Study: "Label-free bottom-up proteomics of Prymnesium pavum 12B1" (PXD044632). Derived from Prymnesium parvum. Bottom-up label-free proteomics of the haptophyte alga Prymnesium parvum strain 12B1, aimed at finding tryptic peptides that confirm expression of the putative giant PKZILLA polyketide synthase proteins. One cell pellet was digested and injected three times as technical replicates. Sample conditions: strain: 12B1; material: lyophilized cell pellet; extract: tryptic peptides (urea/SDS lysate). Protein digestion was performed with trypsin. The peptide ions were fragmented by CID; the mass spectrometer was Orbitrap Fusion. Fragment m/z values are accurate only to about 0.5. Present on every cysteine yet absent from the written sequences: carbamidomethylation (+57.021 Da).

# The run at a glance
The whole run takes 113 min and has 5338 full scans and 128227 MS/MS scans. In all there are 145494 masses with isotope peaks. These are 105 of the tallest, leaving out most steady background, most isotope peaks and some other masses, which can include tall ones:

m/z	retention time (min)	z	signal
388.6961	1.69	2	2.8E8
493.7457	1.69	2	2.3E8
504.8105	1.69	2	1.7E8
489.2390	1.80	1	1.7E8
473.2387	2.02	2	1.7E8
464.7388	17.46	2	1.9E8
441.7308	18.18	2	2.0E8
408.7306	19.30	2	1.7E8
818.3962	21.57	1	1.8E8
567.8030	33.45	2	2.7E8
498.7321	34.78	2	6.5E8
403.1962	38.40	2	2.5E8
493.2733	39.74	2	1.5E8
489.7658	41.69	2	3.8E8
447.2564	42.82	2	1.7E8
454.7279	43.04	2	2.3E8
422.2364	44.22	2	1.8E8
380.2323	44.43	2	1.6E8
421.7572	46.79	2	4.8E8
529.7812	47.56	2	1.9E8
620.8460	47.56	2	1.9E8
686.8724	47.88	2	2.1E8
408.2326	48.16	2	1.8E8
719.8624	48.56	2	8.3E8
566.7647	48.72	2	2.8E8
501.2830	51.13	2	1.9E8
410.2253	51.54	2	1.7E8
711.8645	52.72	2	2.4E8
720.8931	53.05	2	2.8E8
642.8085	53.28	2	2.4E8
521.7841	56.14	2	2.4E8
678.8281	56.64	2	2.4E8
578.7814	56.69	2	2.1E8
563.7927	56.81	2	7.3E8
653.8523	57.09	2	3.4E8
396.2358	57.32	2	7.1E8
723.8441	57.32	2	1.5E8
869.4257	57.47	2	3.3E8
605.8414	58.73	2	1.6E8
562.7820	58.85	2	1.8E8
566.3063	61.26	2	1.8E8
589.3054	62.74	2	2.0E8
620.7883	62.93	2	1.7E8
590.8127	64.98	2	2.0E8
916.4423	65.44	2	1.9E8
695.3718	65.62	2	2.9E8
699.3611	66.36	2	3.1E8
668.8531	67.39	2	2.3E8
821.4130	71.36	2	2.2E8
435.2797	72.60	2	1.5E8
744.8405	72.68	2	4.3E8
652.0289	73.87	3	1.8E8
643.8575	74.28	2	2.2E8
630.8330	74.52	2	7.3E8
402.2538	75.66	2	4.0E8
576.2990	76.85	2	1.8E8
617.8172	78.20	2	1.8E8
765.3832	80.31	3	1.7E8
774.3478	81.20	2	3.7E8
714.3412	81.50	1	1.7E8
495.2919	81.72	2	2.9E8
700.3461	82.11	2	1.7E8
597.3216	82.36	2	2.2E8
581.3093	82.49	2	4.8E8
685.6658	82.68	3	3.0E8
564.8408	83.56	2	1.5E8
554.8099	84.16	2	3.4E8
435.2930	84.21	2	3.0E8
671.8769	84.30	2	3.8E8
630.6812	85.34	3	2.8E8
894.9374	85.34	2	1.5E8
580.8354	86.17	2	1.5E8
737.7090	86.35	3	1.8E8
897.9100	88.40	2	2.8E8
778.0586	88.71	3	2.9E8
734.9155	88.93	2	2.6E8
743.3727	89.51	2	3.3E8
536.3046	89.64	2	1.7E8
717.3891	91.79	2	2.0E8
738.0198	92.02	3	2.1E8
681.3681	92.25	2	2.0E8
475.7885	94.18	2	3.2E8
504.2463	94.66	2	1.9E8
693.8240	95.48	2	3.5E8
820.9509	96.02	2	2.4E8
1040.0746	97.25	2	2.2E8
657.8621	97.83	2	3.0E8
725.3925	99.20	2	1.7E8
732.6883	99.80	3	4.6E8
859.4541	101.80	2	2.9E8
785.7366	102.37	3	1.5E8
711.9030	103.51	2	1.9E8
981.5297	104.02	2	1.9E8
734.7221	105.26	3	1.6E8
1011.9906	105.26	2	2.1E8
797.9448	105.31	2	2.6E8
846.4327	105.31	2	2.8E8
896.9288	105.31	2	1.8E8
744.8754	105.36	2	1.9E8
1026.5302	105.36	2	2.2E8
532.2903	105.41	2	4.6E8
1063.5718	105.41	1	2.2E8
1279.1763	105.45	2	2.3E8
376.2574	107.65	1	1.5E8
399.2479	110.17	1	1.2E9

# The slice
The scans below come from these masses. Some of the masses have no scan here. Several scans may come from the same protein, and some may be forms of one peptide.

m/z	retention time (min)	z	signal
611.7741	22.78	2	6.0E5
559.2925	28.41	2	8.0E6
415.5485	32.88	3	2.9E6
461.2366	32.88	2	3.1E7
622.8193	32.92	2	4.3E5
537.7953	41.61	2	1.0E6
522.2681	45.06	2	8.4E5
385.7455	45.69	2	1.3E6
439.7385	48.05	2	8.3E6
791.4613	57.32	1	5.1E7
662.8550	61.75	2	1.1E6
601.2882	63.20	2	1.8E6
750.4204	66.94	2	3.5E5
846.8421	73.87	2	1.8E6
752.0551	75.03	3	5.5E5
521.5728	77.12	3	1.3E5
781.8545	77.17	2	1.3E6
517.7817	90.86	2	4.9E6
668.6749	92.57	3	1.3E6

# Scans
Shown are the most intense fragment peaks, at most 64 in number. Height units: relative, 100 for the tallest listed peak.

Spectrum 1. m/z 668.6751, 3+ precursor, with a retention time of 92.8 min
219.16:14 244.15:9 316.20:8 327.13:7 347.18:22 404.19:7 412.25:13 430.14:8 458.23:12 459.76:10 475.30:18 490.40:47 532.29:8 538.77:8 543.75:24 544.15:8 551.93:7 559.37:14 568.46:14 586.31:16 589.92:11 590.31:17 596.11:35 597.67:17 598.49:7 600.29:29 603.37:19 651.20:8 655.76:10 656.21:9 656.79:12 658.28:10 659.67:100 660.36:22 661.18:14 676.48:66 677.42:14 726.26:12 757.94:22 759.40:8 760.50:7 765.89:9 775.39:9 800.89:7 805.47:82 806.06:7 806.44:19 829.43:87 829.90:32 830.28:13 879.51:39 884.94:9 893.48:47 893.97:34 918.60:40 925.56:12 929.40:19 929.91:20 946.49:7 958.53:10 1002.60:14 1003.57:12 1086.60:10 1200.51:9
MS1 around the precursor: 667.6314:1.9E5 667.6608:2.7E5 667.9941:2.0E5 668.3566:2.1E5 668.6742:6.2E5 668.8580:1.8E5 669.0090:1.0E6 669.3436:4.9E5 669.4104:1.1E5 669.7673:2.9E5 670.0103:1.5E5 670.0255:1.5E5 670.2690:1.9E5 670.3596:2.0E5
Best candidate: AFQGAKPEEQLEWPVFK
Assignment confidence: near certain, 99%
From: Eukaryotic translation initiation factor 3 subunit B (AB1Y20_008112, A0AB34IWB1)
Fragment ions: {"b2": 219.16, "b3": 347.18, "b4": 404.19, "b5-NH3": 458.23, "b5": 475.30, "y4": 490.40, "b10++": 543.75, "b6-NH3": 586.31, "y15+++": 596.11, "b11++": 600.29, "b6": 603.37, "y5": 676.48, "y5 iso1": 677.42, "b13++": 757.94, "y12++": 765.89, "y13++": 800.89, "y6": 805.47, "y14++": 829.90, "y15++": 893.48, "y7": 918.60, "b16++": 929.91, "b9": 958.53, "b10": 1086.60}

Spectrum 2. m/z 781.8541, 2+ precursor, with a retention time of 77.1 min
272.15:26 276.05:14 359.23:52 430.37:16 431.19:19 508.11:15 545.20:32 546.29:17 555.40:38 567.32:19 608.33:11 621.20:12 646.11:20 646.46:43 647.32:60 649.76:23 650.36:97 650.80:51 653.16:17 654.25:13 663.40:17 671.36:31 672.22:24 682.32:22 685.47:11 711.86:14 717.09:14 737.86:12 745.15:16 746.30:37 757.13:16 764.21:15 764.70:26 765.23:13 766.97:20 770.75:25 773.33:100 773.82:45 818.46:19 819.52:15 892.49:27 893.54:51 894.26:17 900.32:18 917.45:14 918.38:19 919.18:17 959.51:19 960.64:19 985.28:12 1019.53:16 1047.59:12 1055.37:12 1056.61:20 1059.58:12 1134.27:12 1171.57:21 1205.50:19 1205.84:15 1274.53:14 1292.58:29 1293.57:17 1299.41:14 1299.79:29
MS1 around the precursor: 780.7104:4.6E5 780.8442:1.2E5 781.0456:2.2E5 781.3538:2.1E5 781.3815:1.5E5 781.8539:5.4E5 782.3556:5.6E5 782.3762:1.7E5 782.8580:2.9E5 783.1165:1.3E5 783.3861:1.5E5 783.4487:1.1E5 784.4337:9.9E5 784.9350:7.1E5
Best candidate: TYQDYFVTDASPR
Assignment confidence: near certain, 99%
From: Fungal lipase-type domain-containing protein (AB1Y20_013942, A0AB34IGX3)
Fragment ions: {"y2": 272.15, "y3": 359.23, "y4": 430.37, "b4": 508.11, "y5": 545.20, "y6": 646.46, "b5-H2O": 653.16, "b5": 671.36, "parent-H2O++": 773.33, "parent-NH3++": 773.82, "b6": 818.46, "y8": 892.49, "b7-NH3": 900.32, "b7": 917.45, "y9": 1055.37, "b11-NH3": 1274.53}

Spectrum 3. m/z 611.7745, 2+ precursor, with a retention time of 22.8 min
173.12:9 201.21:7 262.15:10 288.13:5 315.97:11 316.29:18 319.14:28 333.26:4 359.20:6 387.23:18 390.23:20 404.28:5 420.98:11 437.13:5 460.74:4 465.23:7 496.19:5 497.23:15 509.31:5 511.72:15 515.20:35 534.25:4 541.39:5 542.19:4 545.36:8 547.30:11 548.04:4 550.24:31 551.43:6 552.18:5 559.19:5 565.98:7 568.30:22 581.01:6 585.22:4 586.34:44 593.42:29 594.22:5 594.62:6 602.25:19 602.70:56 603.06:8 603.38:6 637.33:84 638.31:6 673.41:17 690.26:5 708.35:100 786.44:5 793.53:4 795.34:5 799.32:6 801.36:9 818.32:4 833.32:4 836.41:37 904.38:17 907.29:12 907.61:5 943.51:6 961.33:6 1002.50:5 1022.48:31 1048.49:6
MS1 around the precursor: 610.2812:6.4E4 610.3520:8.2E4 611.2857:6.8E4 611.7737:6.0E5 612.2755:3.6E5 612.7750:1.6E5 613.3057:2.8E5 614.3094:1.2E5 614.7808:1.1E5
Best candidate: SLDAQASCAGSR
Assignment confidence: near certain, 99%
From: Uncharacterized protein (AB1Y20_008371, A0AB34IQ26)
Fragment ions: {"a2": 173.12, "b2": 201.21, "y2": 262.15, "a3": 288.13, "b3": 316.29, "y3 or y6++": 319.14, "a4": 359.20, "b4": 387.23, "y4": 390.23, "b5-H2O": 497.23, "y10++": 511.72, "b5": 515.20, "y5": 550.24, "y5 iso1": 551.43, "b6-H2O or y11++": 568.30, "b6": 586.34, "parent-H2O++": 602.70, "y6": 637.33, "y6 iso1": 638.31, "b7": 673.41, "y7-H2O": 690.26, "y7": 708.35, "y8-H2O": 818.32, "b8": 833.32, "y8": 836.41, "b9": 904.38, "y9": 907.29, "b10-H2O": 943.51, "b10": 961.33, "y10": 1022.48, "b11": 1048.49}

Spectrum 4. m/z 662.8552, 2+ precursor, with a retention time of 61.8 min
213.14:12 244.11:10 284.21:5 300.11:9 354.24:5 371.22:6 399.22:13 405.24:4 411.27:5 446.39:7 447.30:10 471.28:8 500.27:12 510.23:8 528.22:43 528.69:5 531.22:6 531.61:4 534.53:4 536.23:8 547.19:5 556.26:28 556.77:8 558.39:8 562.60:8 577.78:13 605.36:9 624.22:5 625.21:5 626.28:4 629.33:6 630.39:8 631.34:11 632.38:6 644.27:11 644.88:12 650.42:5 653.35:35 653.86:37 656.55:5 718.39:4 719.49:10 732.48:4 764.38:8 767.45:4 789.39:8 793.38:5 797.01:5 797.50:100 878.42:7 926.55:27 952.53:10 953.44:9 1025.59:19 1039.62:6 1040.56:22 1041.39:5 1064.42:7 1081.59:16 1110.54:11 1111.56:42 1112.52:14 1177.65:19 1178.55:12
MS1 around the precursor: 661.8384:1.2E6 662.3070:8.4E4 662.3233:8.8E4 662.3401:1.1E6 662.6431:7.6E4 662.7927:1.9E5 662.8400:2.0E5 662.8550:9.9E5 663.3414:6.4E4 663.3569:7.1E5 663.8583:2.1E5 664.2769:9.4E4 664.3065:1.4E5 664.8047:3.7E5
Best candidate: GIEVEPAASGGLPK
Assignment confidence: near certain, 99%
From: Uncharacterized protein (AB1Y20_002451, A0AB34JBQ4)
Fragment ions: {"y2": 244.11, "b3": 300.11, "a4": 371.22, "b4": 399.22, "y5": 471.28, "a5": 500.27, "b5-H2O": 510.23, "b5": 528.22, "y6": 558.39, "y12++": 577.78, "y7": 629.33, "parent-H2O++": 653.86, "b8": 767.45, "y9": 797.50, "y10": 926.55, "y11": 1025.59, "b12": 1081.59}

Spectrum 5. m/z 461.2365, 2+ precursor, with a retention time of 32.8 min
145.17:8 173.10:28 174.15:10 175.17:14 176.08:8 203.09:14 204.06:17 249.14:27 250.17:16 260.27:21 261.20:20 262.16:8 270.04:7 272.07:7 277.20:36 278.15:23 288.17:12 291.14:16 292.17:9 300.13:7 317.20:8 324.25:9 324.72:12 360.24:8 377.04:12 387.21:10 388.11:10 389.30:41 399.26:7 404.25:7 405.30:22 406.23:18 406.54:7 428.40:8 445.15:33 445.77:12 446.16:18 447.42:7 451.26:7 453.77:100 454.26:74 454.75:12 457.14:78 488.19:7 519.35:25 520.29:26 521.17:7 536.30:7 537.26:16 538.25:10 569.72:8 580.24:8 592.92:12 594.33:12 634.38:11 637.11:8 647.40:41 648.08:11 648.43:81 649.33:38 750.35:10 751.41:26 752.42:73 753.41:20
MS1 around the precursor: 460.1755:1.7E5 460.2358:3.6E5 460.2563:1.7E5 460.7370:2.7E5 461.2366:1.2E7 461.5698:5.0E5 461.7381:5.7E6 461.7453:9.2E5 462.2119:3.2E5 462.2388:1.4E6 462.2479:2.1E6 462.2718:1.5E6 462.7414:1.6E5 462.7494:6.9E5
Best candidate: none found

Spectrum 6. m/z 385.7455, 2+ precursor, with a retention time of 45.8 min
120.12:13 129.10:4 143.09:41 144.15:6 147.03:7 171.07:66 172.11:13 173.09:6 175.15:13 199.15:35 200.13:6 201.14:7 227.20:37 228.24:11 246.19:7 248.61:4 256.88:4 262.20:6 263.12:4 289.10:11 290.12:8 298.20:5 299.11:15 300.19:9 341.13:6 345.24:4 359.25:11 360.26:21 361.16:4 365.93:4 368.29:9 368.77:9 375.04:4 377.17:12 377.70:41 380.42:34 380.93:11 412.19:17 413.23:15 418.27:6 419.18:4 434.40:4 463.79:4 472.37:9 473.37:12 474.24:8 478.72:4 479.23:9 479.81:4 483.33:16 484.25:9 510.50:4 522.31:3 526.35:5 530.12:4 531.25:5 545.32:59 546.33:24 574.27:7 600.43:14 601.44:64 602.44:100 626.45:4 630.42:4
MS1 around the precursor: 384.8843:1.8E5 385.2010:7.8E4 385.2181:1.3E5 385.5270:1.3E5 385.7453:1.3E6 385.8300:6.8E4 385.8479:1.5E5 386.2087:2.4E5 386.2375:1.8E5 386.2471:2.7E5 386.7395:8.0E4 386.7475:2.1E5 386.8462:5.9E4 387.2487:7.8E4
Best candidate: AVGALLAR
Assignment confidence: toss-up, 60%
Alternative assignments: GIGLAIAR - long shot, 10%; none of these - long shot, 30%
More than one sequence is compatible with the scan.
From: Fungal lipase-type domain-containing protein (AB1Y20_013942, A0AB34IGX3), if the peptide is right
Fragment ions under the best match: {"a2": 143.09, "b2": 171.07, "y1": 175.15, "y2": 246.19, "b4": 299.11, "y3": 359.25, "parent-NH3++": 377.70, "b5": 412.19, "y4": 472.37, "y5-NH3": 526.35, "y6": 600.43}

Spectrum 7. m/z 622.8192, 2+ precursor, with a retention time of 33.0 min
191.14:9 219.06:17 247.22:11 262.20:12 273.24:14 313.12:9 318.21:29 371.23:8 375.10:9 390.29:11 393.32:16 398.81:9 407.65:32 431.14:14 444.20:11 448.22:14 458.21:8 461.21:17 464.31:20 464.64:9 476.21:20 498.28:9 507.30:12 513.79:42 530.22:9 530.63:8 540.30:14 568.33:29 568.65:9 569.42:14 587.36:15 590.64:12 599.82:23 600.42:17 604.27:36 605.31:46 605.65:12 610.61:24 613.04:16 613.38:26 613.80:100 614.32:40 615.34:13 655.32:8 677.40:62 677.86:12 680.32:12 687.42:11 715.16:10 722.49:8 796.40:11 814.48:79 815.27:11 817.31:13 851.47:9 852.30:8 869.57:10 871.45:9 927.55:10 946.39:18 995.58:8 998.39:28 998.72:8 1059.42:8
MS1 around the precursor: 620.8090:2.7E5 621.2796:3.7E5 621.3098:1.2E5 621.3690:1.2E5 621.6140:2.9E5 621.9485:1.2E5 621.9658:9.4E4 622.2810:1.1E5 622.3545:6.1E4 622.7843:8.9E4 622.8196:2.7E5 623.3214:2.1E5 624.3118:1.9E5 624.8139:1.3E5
Best candidate: FAVIHSEAGSAR
Assignment confidence: near certain, 99%
From: Eukaryotic translation initiation factor 3 subunit B (AB1Y20_008112, A0AB34IWB1)
Fragment ions: {"a2": 191.14, "b2": 219.06, "b3": 318.21, "y4": 390.29, "y8++": 407.65, "b4": 431.14, "y5-NH3": 444.20, "y5": 461.21, "y9++": 464.31, "y10++": 513.79, "a5 or y11-H2O++": 540.30, "b5": 568.33, "parent-H2O++": 613.80, "b6": 655.32, "y7": 677.40, "y8-H2O": 796.40, "y8": 814.48, "y9": 927.55}

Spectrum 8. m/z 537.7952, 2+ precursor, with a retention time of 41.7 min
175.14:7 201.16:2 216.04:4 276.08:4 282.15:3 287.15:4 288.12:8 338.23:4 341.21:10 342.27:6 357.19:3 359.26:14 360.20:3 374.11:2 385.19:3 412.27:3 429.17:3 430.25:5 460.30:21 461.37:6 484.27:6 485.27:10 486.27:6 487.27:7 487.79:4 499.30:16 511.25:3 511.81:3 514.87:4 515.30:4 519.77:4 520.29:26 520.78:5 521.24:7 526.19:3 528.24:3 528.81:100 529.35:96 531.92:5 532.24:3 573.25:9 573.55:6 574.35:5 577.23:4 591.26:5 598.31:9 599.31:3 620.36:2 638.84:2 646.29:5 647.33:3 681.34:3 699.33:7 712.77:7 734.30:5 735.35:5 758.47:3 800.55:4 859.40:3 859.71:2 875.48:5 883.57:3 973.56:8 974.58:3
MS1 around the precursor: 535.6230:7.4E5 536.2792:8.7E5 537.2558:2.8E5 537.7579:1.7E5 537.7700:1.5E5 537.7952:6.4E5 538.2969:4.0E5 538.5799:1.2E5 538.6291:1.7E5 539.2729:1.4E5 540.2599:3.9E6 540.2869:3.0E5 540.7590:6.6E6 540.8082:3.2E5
Best candidate: QSTGQLTALR
Assignment confidence: near certain, 99%
From: Fungal lipase-type domain-containing protein (AB1Y20_013942, A0AB34IGX3)
Fragment ions: {"y1": 175.14, "b2": 216.04, "y2": 288.12, "y3-H2O": 341.21, "b4-NH3": 357.19, "y3": 359.26, "y3 iso1": 360.20, "b4": 374.11, "y4": 460.30, "y4 iso1": 461.37, "b5-H2O": 484.27, "b5-NH3": 485.27, "parent-H2O++": 528.81, "y5": 573.25, "b6-NH3": 598.31, "b6-NH3 iso1": 599.31, "b7-NH3": 699.33, "y7": 758.47, "b9-NH3": 883.57}

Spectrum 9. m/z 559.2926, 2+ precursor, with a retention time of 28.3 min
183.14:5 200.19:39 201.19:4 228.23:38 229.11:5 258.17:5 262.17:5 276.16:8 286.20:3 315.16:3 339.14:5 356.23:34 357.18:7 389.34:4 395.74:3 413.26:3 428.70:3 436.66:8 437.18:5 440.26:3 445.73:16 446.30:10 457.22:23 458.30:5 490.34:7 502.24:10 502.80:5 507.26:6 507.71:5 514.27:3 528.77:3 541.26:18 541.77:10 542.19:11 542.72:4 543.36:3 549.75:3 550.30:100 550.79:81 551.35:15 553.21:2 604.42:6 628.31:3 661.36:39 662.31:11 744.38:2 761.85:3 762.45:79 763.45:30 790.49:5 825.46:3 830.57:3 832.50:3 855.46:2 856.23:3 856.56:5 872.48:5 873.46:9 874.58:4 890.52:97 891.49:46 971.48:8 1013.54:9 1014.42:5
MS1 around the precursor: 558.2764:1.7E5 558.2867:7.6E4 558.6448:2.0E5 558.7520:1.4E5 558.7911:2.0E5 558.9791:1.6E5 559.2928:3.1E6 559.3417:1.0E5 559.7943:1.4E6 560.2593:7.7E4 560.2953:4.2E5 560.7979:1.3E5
Best candidate: NLQTGNTLEK
Assignment confidence: near certain, 99%
From: Elongation factor P (AB1Y20_008681, A0AB34IU31)
Fragment ions: {"a2": 200.19, "b2": 228.23, "y2-H2O": 258.17, "y2": 276.16, "b3-NH3": 339.14, "b3": 356.23, "b3 iso1": 357.18, "y3": 389.34, "y8-H2O++": 436.66, "b4-NH3": 440.26, "y8++": 445.73, "b4": 457.22, "b4 iso1": 458.30, "y4": 490.34, "y9++": 502.24, "b5": 514.27, "parent-H2O++": 550.30, "y5": 604.42, "b6": 628.31, "y6": 661.36, "y6 iso1": 662.31, "y7-H2O": 744.38, "y7": 762.45, "y7 iso1": 763.45, "b8-NH3": 825.46, "y8-H2O": 872.48, "y8-NH3": 873.46, "y8-NH3 iso1": 874.58, "y8": 890.52, "y8 iso1": 891.49, "b9": 971.48}

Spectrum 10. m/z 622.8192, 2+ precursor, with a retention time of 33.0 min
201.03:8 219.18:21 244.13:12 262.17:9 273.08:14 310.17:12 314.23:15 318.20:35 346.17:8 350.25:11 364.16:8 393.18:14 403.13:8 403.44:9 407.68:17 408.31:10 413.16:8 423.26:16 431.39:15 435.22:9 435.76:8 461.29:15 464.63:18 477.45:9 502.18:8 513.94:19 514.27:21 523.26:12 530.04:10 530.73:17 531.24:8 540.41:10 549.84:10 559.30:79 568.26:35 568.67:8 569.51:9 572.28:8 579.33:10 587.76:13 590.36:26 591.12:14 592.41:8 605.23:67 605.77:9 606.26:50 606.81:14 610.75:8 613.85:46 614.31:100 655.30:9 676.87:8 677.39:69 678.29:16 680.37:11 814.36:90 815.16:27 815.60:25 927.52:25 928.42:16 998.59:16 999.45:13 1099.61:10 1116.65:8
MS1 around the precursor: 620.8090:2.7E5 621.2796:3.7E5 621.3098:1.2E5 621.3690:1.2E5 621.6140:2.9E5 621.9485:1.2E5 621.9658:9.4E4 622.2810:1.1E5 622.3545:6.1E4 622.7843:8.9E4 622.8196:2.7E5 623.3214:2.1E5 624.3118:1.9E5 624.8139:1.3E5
Same precursor as scan 7 and at about the same time. Recurring here: that scan's b4, b5, b6, y5, y7, y8, y9 and y10++.
Best candidate: FAVIHSEAGSAR
Assignment confidence: near certain, 99%
From: Eukaryotic translation initiation factor 3 subunit B (AB1Y20_008112, A0AB34IWB1)
Fragment ions: {"b2-H2O": 201.03, "b2": 219.18, "b3": 318.20, "b4-H2O": 413.16, "b4": 431.39, "y5": 461.29, "y10++": 513.94, "a5": 540.41, "b5": 568.26, "y6": 590.36, "parent-H2O++": 614.31, "b6": 655.30, "y7": 677.39, "y7 iso1": 678.29, "y8": 814.36, "y9": 927.52, "y9 iso1": 928.42}

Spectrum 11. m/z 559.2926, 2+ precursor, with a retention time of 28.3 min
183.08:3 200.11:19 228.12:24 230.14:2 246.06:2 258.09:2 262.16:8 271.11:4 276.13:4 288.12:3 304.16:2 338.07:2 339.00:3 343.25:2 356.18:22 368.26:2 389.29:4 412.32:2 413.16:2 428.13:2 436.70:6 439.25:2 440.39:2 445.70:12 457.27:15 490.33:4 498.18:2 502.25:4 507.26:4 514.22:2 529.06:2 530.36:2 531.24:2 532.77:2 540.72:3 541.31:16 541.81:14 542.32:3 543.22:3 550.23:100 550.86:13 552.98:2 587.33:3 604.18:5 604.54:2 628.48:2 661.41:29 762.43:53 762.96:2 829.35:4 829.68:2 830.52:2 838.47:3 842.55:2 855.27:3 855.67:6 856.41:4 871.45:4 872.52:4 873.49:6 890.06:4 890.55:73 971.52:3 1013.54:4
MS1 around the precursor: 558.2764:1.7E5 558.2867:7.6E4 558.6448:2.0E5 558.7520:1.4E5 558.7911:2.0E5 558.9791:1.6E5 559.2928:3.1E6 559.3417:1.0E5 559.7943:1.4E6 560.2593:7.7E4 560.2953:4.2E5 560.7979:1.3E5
The same precursor as scan 9 and at about the same time. Recurring here: that scan's y2, y3, y4, y6, y7, y8, y8++ and y9++.
Best candidate: NLQTGNTLEK
Assignment confidence: near certain, 99%
From: Elongation factor P (AB1Y20_008681, A0AB34IU31)
Fragment ions: {"a2": 200.11, "b2": 228.12, "y2-H2O": 258.09, "y2": 276.13, "b3": 356.18, "y3": 389.29, "b4-H2O": 439.25, "y8++": 445.70, "b4": 457.27, "y4": 490.33, "y9++": 502.25, "b5": 514.22, "parent-H2O++": 550.23, "y5-NH3": 587.33, "y6": 661.41, "y7": 762.43, "y8-H2O": 872.52, "y8-NH3": 873.49, "y8": 890.55, "b9": 971.52}

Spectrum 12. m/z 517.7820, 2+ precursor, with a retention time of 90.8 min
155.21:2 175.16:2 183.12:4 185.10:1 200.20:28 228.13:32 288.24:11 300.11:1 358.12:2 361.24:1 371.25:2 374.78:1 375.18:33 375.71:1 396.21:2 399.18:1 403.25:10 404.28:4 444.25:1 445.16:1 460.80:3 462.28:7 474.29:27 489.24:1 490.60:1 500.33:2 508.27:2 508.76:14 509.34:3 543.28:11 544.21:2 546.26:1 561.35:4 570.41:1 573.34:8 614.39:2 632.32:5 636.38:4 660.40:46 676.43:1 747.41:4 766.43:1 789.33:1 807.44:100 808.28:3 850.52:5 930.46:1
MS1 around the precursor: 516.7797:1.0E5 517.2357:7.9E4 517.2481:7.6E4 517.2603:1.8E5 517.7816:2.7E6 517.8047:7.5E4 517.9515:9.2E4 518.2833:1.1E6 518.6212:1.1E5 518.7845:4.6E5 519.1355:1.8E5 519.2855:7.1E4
Best candidate: NLFSVADLR
Assignment confidence: near certain, 99%
From: Eukaryotic translation initiation factor 3 subunit B (AB1Y20_008112, A0AB34IWB1)
Fragment ions: {"y1": 175.16, "a2": 200.20, "b2": 228.13, "y2": 288.24, "b3": 375.18, "y3": 403.25, "y8++": 460.80, "b4": 462.28, "y4": 474.29, "parent-H2O++": 508.76, "b5-H2O": 543.28, "b5": 561.35, "y5": 573.34, "b6": 632.32, "y6": 660.40, "b7": 747.41, "y7": 807.44, "y7 iso1": 808.28}

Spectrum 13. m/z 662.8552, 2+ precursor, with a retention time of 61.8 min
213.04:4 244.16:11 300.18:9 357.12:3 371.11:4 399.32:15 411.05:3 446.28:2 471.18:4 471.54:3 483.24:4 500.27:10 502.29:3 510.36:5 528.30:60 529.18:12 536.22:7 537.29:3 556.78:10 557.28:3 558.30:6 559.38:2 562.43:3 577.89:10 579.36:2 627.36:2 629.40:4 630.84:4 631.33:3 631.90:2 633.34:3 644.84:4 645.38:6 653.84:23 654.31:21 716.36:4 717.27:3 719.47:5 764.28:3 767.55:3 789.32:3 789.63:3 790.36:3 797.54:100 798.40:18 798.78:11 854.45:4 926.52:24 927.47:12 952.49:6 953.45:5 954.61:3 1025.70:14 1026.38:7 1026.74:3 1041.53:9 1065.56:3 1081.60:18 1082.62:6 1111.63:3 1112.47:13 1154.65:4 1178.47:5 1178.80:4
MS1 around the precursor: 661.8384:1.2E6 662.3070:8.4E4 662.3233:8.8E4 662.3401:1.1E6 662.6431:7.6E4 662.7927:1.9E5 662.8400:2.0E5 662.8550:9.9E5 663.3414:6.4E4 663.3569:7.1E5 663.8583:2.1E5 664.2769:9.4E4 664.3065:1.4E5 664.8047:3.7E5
Same precursor as scan 4 and at about the same time. Recurring here: scan 4's y2, y5, y6, y7, y9, y10, y11 and y12++.
Best candidate: GIEVEPAASGGLPK
Assignment confidence: near certain, 99%
From: Uncharacterized protein (AB1Y20_002451, A0AB34JBQ4)
Fragment ions: {"y2": 244.16, "b3": 300.18, "b4": 399.32, "y5": 471.18, "a5": 500.27, "b5-H2O": 510.36, "b5": 528.30, "b5 iso1": 529.18, "y6": 558.30, "y6 iso1": 559.38, "y12++": 577.89, "y7": 629.40, "parent-H2O++": 653.84, "b8": 767.55, "y9": 797.54, "y9 iso1": 798.40, "b9": 854.45, "y10": 926.52, "y10 iso1": 927.47, "y11": 1025.70, "b12": 1081.60, "b12 iso1": 1082.62, "y12": 1154.65}

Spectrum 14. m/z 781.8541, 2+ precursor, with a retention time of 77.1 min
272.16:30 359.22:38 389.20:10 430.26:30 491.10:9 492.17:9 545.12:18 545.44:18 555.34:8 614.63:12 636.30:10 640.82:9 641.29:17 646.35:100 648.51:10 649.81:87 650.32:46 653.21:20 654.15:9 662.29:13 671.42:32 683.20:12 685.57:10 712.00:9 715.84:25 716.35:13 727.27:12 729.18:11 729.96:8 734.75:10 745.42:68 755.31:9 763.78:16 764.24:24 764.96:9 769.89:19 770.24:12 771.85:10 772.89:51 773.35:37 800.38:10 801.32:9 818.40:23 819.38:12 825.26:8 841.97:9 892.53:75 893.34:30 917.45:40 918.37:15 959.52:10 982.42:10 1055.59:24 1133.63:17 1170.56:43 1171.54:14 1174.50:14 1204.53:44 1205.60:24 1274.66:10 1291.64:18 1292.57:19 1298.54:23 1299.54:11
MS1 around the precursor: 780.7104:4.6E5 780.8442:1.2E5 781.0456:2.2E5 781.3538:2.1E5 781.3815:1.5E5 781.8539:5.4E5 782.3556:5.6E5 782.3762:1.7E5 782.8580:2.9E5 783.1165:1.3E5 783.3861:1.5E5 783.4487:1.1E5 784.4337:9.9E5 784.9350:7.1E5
Same precursor as scan 2 and at about the same time. Shared peaks include scan 2's b7, y2, y3, y4, y5, y6, y8 and y9.
Best candidate: TYQDYFVTDASPR
Assignment confidence: near certain, 99%
From: Fungal lipase-type domain-containing protein (AB1Y20_013942, A0AB34IGX3)
Fragment ions: {"y2": 272.16, "y3": 359.22, "y4": 430.26, "y5": 545.44, "y6": 646.35, "y11++": 649.81, "b5-H2O": 653.21, "b5-H2O iso1": 654.15, "b5": 671.42, "y7": 745.42, "parent-H2O++": 772.89, "b6-H2O": 800.38, "b6": 818.40, "b6 iso1": 819.38, "y8": 892.53, "y8 iso1": 893.34, "b7": 917.45, "b7 iso1": 918.37, "y9": 1055.59, "b9": 1133.63, "y10": 1170.56, "y10 iso1": 1171.54, "b10": 1204.53, "b10 iso1": 1205.60, "b11": 1291.64, "y11": 1298.54, "y11 iso1": 1299.54}

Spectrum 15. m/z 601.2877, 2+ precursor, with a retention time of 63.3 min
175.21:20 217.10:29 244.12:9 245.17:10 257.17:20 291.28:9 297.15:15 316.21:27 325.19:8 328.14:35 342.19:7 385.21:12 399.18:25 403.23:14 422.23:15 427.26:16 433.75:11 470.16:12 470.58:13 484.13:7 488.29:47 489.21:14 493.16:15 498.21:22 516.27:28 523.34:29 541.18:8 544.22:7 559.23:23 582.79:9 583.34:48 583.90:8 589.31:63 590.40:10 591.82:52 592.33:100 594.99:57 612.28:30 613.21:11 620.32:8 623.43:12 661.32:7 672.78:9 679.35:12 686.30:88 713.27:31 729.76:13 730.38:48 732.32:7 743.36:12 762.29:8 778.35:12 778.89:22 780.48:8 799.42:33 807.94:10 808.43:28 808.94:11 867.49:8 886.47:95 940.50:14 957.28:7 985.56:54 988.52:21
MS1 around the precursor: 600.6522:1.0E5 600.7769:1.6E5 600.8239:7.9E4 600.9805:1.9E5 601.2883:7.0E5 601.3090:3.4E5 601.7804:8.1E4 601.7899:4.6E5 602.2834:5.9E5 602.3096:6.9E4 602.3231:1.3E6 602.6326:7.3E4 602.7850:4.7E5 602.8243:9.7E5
Best candidate: TDVSLYTMGSK
Assignment confidence: near certain, 99%
From: Eukaryotic translation initiation factor 3 subunit B (AB1Y20_008112, A0AB34IWB1)
Fragment ions: {"b2": 217.10, "y3": 291.28, "b3": 316.21, "b4-H2O": 385.21, "b4": 403.23, "y4": 422.23, "b5-H2O": 498.21, "b5": 516.27, "y5": 523.34, "parent-H2O++": 592.33, "b6-H2O": 661.32, "b6": 679.35, "y6": 686.30, "b7": 780.48, "y7": 799.42, "y8": 886.47, "a9": 940.50, "y9": 985.56}

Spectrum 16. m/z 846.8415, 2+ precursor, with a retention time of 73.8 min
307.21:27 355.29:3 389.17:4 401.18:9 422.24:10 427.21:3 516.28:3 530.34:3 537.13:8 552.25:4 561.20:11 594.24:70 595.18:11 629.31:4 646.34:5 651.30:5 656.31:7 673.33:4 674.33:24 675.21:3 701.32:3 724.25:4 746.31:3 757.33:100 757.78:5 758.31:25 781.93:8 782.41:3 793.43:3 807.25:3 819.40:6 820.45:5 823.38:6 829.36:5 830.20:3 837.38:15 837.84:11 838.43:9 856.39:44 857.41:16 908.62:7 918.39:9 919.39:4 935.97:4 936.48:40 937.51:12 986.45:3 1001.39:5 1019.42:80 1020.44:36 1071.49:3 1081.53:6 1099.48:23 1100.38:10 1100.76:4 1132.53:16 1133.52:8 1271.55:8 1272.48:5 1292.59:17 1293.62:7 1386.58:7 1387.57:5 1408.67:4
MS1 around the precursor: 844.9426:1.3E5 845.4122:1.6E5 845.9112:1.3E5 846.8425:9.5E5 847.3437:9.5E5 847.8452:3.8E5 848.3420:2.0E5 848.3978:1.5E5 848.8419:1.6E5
Best candidate: LGDDCIYVYGDDCK
Assignment confidence: near certain, 99%
From: Eukaryotic translation initiation factor 3 subunit B (AB1Y20_008112, A0AB34IWB1)
Fragment ions: {"y2": 307.21, "b4": 401.18, "y3": 422.24, "y4": 537.13, "b5": 561.20, "y5": 594.24, "y5 iso1": 595.18, "a6": 646.34, "b6-H2O": 656.31, "b6": 674.33, "b6 iso1": 675.21, "y6": 757.33, "b7-H2O": 819.40, "b7": 837.38, "parent-H2O++": 837.84, "y7": 856.39, "y7 iso1": 857.41, "b8-H2O": 918.39, "b8-H2O iso1": 919.39, "b8": 936.48, "b8 iso1": 937.51, "y8-H2O": 1001.39, "y8": 1019.42, "y8 iso1": 1020.44, "a9": 1071.49, "b9-H2O": 1081.53, "b9": 1099.48, "b9 iso1": 1100.38, "y9": 1132.53, "y9 iso1": 1133.52, "b11": 1271.55, "b11 iso1": 1272.48, "y10": 1292.59, "y10 iso1": 1293.62, "b12": 1386.58, "b12 iso1": 1387.57}

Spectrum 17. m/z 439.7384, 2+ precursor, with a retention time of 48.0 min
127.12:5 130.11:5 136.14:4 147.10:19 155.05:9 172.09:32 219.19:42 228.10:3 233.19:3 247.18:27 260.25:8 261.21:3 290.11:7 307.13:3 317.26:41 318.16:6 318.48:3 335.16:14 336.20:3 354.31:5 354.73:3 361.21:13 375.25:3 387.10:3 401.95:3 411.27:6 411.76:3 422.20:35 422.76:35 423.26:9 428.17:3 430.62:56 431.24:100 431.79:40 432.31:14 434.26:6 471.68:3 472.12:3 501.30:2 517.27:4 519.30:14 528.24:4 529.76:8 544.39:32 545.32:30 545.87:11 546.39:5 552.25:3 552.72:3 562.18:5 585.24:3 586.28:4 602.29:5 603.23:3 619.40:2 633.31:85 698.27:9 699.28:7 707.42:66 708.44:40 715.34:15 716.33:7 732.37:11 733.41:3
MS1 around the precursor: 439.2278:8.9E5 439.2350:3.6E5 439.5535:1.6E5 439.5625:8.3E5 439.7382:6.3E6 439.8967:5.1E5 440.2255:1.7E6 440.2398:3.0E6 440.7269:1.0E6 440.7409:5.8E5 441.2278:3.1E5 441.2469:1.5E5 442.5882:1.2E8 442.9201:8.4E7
Best candidate: unidentified

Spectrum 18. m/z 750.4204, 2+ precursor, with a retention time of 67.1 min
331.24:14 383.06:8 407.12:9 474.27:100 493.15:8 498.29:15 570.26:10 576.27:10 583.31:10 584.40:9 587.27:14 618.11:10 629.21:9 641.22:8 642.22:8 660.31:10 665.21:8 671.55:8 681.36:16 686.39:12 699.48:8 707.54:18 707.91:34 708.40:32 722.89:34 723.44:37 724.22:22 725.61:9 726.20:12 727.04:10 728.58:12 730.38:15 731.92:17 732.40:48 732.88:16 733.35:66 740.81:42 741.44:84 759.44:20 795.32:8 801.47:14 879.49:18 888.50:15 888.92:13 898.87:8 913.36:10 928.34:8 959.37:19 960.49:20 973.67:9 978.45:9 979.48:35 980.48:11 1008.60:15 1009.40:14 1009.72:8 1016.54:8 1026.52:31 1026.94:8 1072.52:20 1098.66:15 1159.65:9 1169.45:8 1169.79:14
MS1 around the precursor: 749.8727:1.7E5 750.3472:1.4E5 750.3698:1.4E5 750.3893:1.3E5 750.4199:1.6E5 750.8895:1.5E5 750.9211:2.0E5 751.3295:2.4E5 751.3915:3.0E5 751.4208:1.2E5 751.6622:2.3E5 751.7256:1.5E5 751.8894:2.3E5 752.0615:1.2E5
Best candidate: LSQVLASATLNAPSK
Assignment confidence: very likely, 95%
From: Myotubularin phosphatase domain-containing protein (AB1Y20_003436, A0AB34JC89)
Fragment ions: {"y3": 331.24, "y5-H2O": 498.29, "y6": 629.21, "y13-H2O++": 641.22, "b7-H2O": 681.36, "b7": 699.48, "y7": 730.38, "parent-H2O++": 741.44, "y8": 801.47, "y9": 888.50, "y10": 959.37, "y11": 1072.52, "b11": 1098.66, "b12": 1169.79}

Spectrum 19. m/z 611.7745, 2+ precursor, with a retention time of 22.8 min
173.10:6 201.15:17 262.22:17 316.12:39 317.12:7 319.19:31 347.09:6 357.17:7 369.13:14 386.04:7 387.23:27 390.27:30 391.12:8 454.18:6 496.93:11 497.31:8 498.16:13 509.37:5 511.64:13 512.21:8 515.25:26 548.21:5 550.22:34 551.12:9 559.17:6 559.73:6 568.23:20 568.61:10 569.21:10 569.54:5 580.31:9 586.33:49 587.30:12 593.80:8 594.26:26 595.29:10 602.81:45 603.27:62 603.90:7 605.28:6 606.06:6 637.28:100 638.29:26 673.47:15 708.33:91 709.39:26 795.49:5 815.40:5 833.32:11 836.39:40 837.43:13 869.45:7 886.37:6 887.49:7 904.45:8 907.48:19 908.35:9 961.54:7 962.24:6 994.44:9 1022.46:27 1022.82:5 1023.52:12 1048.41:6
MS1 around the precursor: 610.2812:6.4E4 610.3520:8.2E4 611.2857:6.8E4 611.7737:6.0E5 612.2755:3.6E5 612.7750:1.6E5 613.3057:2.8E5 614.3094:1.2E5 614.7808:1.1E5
Same precursor as scan 3 and at about the same time. Recurring here: that scan's y4, y5, y6, y7, y8, y9, y10 and y10++.
Best candidate: SLDAQASCAGSR
Assignment confidence: near certain, 99%
From: Uncharacterized protein (AB1Y20_008371, A0AB34IQ26)
Fragment ions: {"a2": 173.10, "b2": 201.15, "y2": 262.22, "b3": 316.12, "y3": 319.19, "b4-H2O": 369.13, "b4": 387.23, "y4": 390.27, "y4 iso1": 391.12, "y9++": 454.18, "b5-H2O": 497.31, "b5-NH3": 498.16, "y10++": 512.21, "b5": 515.25, "y5": 550.22, "y5 iso1": 551.12, "b6-H2O or y11++": 568.23, "b6": 586.33, "b6 iso1": 587.30, "parent-H2O++": 603.27, "y6": 637.28, "y6 iso1": 638.29, "b7": 673.47, "y7": 708.33, "y7 iso1": 709.39, "b8-H2O": 815.40, "b8": 833.32, "y8": 836.39, "y8 iso1": 837.43, "b9-H2O": 886.37, "b9-NH3": 887.49, "b9": 904.45, "y9": 907.48, "y9 iso1": 908.35, "b10": 961.54, "y10": 1022.46, "b11": 1048.41}

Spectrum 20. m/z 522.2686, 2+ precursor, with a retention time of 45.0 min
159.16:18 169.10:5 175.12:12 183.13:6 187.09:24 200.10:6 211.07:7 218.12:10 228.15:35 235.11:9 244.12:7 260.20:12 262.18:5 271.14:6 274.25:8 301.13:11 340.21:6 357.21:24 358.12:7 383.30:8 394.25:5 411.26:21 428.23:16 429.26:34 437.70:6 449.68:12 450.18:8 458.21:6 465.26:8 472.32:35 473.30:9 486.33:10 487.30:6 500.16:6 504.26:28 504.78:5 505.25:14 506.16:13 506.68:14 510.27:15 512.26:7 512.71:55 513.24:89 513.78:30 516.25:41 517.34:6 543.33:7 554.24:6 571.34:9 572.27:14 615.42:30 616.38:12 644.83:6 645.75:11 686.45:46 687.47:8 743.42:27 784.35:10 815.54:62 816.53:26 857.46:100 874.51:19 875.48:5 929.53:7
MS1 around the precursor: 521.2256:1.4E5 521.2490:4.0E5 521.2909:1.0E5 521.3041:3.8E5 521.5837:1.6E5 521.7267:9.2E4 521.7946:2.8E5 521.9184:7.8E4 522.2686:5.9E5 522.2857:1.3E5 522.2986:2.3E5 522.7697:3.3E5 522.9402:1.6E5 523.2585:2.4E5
Best candidate: SVNGDVPDIK
Assignment confidence: near certain, 99%
From: Sodium-dependent phosphate transport protein 2B (AB1Y20_004812, A0AB34IXH7)
Fragment ions: {"a2": 159.16, "b2-H2O": 169.10, "b2": 187.09, "y2": 260.20, "b3": 301.13, "b4-H2O": 340.21, "y3-H2O": 357.21, "y8++": 429.26, "y4": 472.32, "parent-H2O++": 513.24, "b6-H2O": 554.24, "y5": 571.34, "b6": 572.27, "y6": 686.45, "y6 iso1": 687.47, "y7": 743.42, "b8": 784.35, "y8": 857.46}

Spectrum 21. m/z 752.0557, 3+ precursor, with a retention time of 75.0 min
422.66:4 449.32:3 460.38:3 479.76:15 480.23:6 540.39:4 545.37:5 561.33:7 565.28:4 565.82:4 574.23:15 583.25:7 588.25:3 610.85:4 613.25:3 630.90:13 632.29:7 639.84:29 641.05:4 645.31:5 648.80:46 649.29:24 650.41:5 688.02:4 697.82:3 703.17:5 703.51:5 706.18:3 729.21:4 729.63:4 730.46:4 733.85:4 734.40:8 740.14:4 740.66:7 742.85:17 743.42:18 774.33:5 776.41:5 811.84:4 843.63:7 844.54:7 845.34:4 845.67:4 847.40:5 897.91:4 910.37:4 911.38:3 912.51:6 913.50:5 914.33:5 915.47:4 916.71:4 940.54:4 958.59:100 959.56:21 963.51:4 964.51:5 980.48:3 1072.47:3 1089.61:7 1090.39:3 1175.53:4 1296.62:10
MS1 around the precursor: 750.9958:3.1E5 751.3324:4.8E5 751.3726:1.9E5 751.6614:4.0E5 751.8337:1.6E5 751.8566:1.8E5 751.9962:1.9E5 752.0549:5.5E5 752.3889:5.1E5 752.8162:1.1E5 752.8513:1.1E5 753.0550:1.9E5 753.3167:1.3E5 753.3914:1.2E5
Best candidate: FSRPPPPPSTTMPSAAATALTR
Assignment confidence: very likely, 90%
From: Fungal lipase-type domain-containing protein (AB1Y20_013942, A0AB34IGX3)
Fragment ions: {"y4": 460.38, "y10++": 479.76, "y11++": 545.37, "y5": 561.33, "b11-H2O++": 574.23, "b11++": 583.25, "y6": 632.29, "b12-H2O++": 639.84, "b12++": 648.80, "y7": 703.51, "y8": 774.33, "b15++": 776.41, "b17++": 847.40, "b18++": 897.91, "y10-H2O": 940.54, "y10": 958.59, "y10 iso1": 959.56, "b9": 963.51, "y11": 1089.61, "b12": 1296.62}

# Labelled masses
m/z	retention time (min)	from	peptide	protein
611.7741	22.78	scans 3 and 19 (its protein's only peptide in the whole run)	SLDAQASCAGSR	Uncharacterized protein (A0AB34IQ26) (rests on one peptide)
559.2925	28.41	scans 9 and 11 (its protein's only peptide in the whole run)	NLQTGNTLEK	Elongation factor P (A0AB34IU31) (rests on one peptide)
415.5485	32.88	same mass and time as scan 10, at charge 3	FAVIHSEAGSAR	Eukaryotic translation initiation factor 3 subunit B (A0AB34IWB1)
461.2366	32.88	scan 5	no label	-
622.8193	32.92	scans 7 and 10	FAVIHSEAGSAR	Eukaryotic translation initiation factor 3 subunit B (A0AB34IWB1)
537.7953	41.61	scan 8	QSTGQLTALR	Fungal lipase-type domain-containing protein (A0AB34IGX3)
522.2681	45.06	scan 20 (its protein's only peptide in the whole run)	SVNGDVPDIK	Sodium-dependent phosphate transport protein 2B (A0AB34IXH7) (rests on one peptide)
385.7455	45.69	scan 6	AVGALLAR (uncertain)	Fungal lipase-type domain-containing protein (A0AB34IGX3), if the peptide is right
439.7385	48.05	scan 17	no label	-
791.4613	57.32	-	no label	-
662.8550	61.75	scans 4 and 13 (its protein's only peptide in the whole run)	GIEVEPAASGGLPK	Uncharacterized protein (A0AB34JBQ4) (rests on one peptide)
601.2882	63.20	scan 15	TDVSLYTMGSK	Eukaryotic translation initiation factor 3 subunit B (A0AB34IWB1)
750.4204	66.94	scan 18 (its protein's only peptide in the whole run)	LSQVLASATLNAPSK	Myotubularin phosphatase domain-containing protein (A0AB34JC89) (rests on one peptide)
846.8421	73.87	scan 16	LGDDCIYVYGDDCK	Eukaryotic translation initiation factor 3 subunit B (A0AB34IWB1)
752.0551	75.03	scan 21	FSRPPPPPSTTMPSAAATALTR	Fungal lipase-type domain-containing protein (A0AB34IGX3)
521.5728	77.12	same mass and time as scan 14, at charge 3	TYQDYFVTDASPR	Fungal lipase-type domain-containing protein (A0AB34IGX3)
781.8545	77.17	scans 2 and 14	TYQDYFVTDASPR	Fungal lipase-type domain-containing protein (A0AB34IGX3)
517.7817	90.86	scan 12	NLFSVADLR	Eukaryotic translation initiation factor 3 subunit B (A0AB34IWB1)
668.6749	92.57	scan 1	AFQGAKPEEQLEWPVFK	Eukaryotic translation initiation factor 3 subunit B (A0AB34IWB1)

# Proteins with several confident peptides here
- Scans 1, 7, 10, 12, 15 and 16: 5 peptides of Eukaryotic translation initiation factor 3 subunit B (AB1Y20_008112, A0AB34IWB1). These scans cover residues 262-278, 289-302, 360-368 and 431-453 of its 677 residues.
- Scans 2, 8, 14 and 21: 3 peptides of Fungal lipase-type domain-containing protein (AB1Y20_013942, A0AB34IGX3). These scans cover residues 49-70, 198-210 and 336-345 of its 434 residues. Scan 6 may belong here too.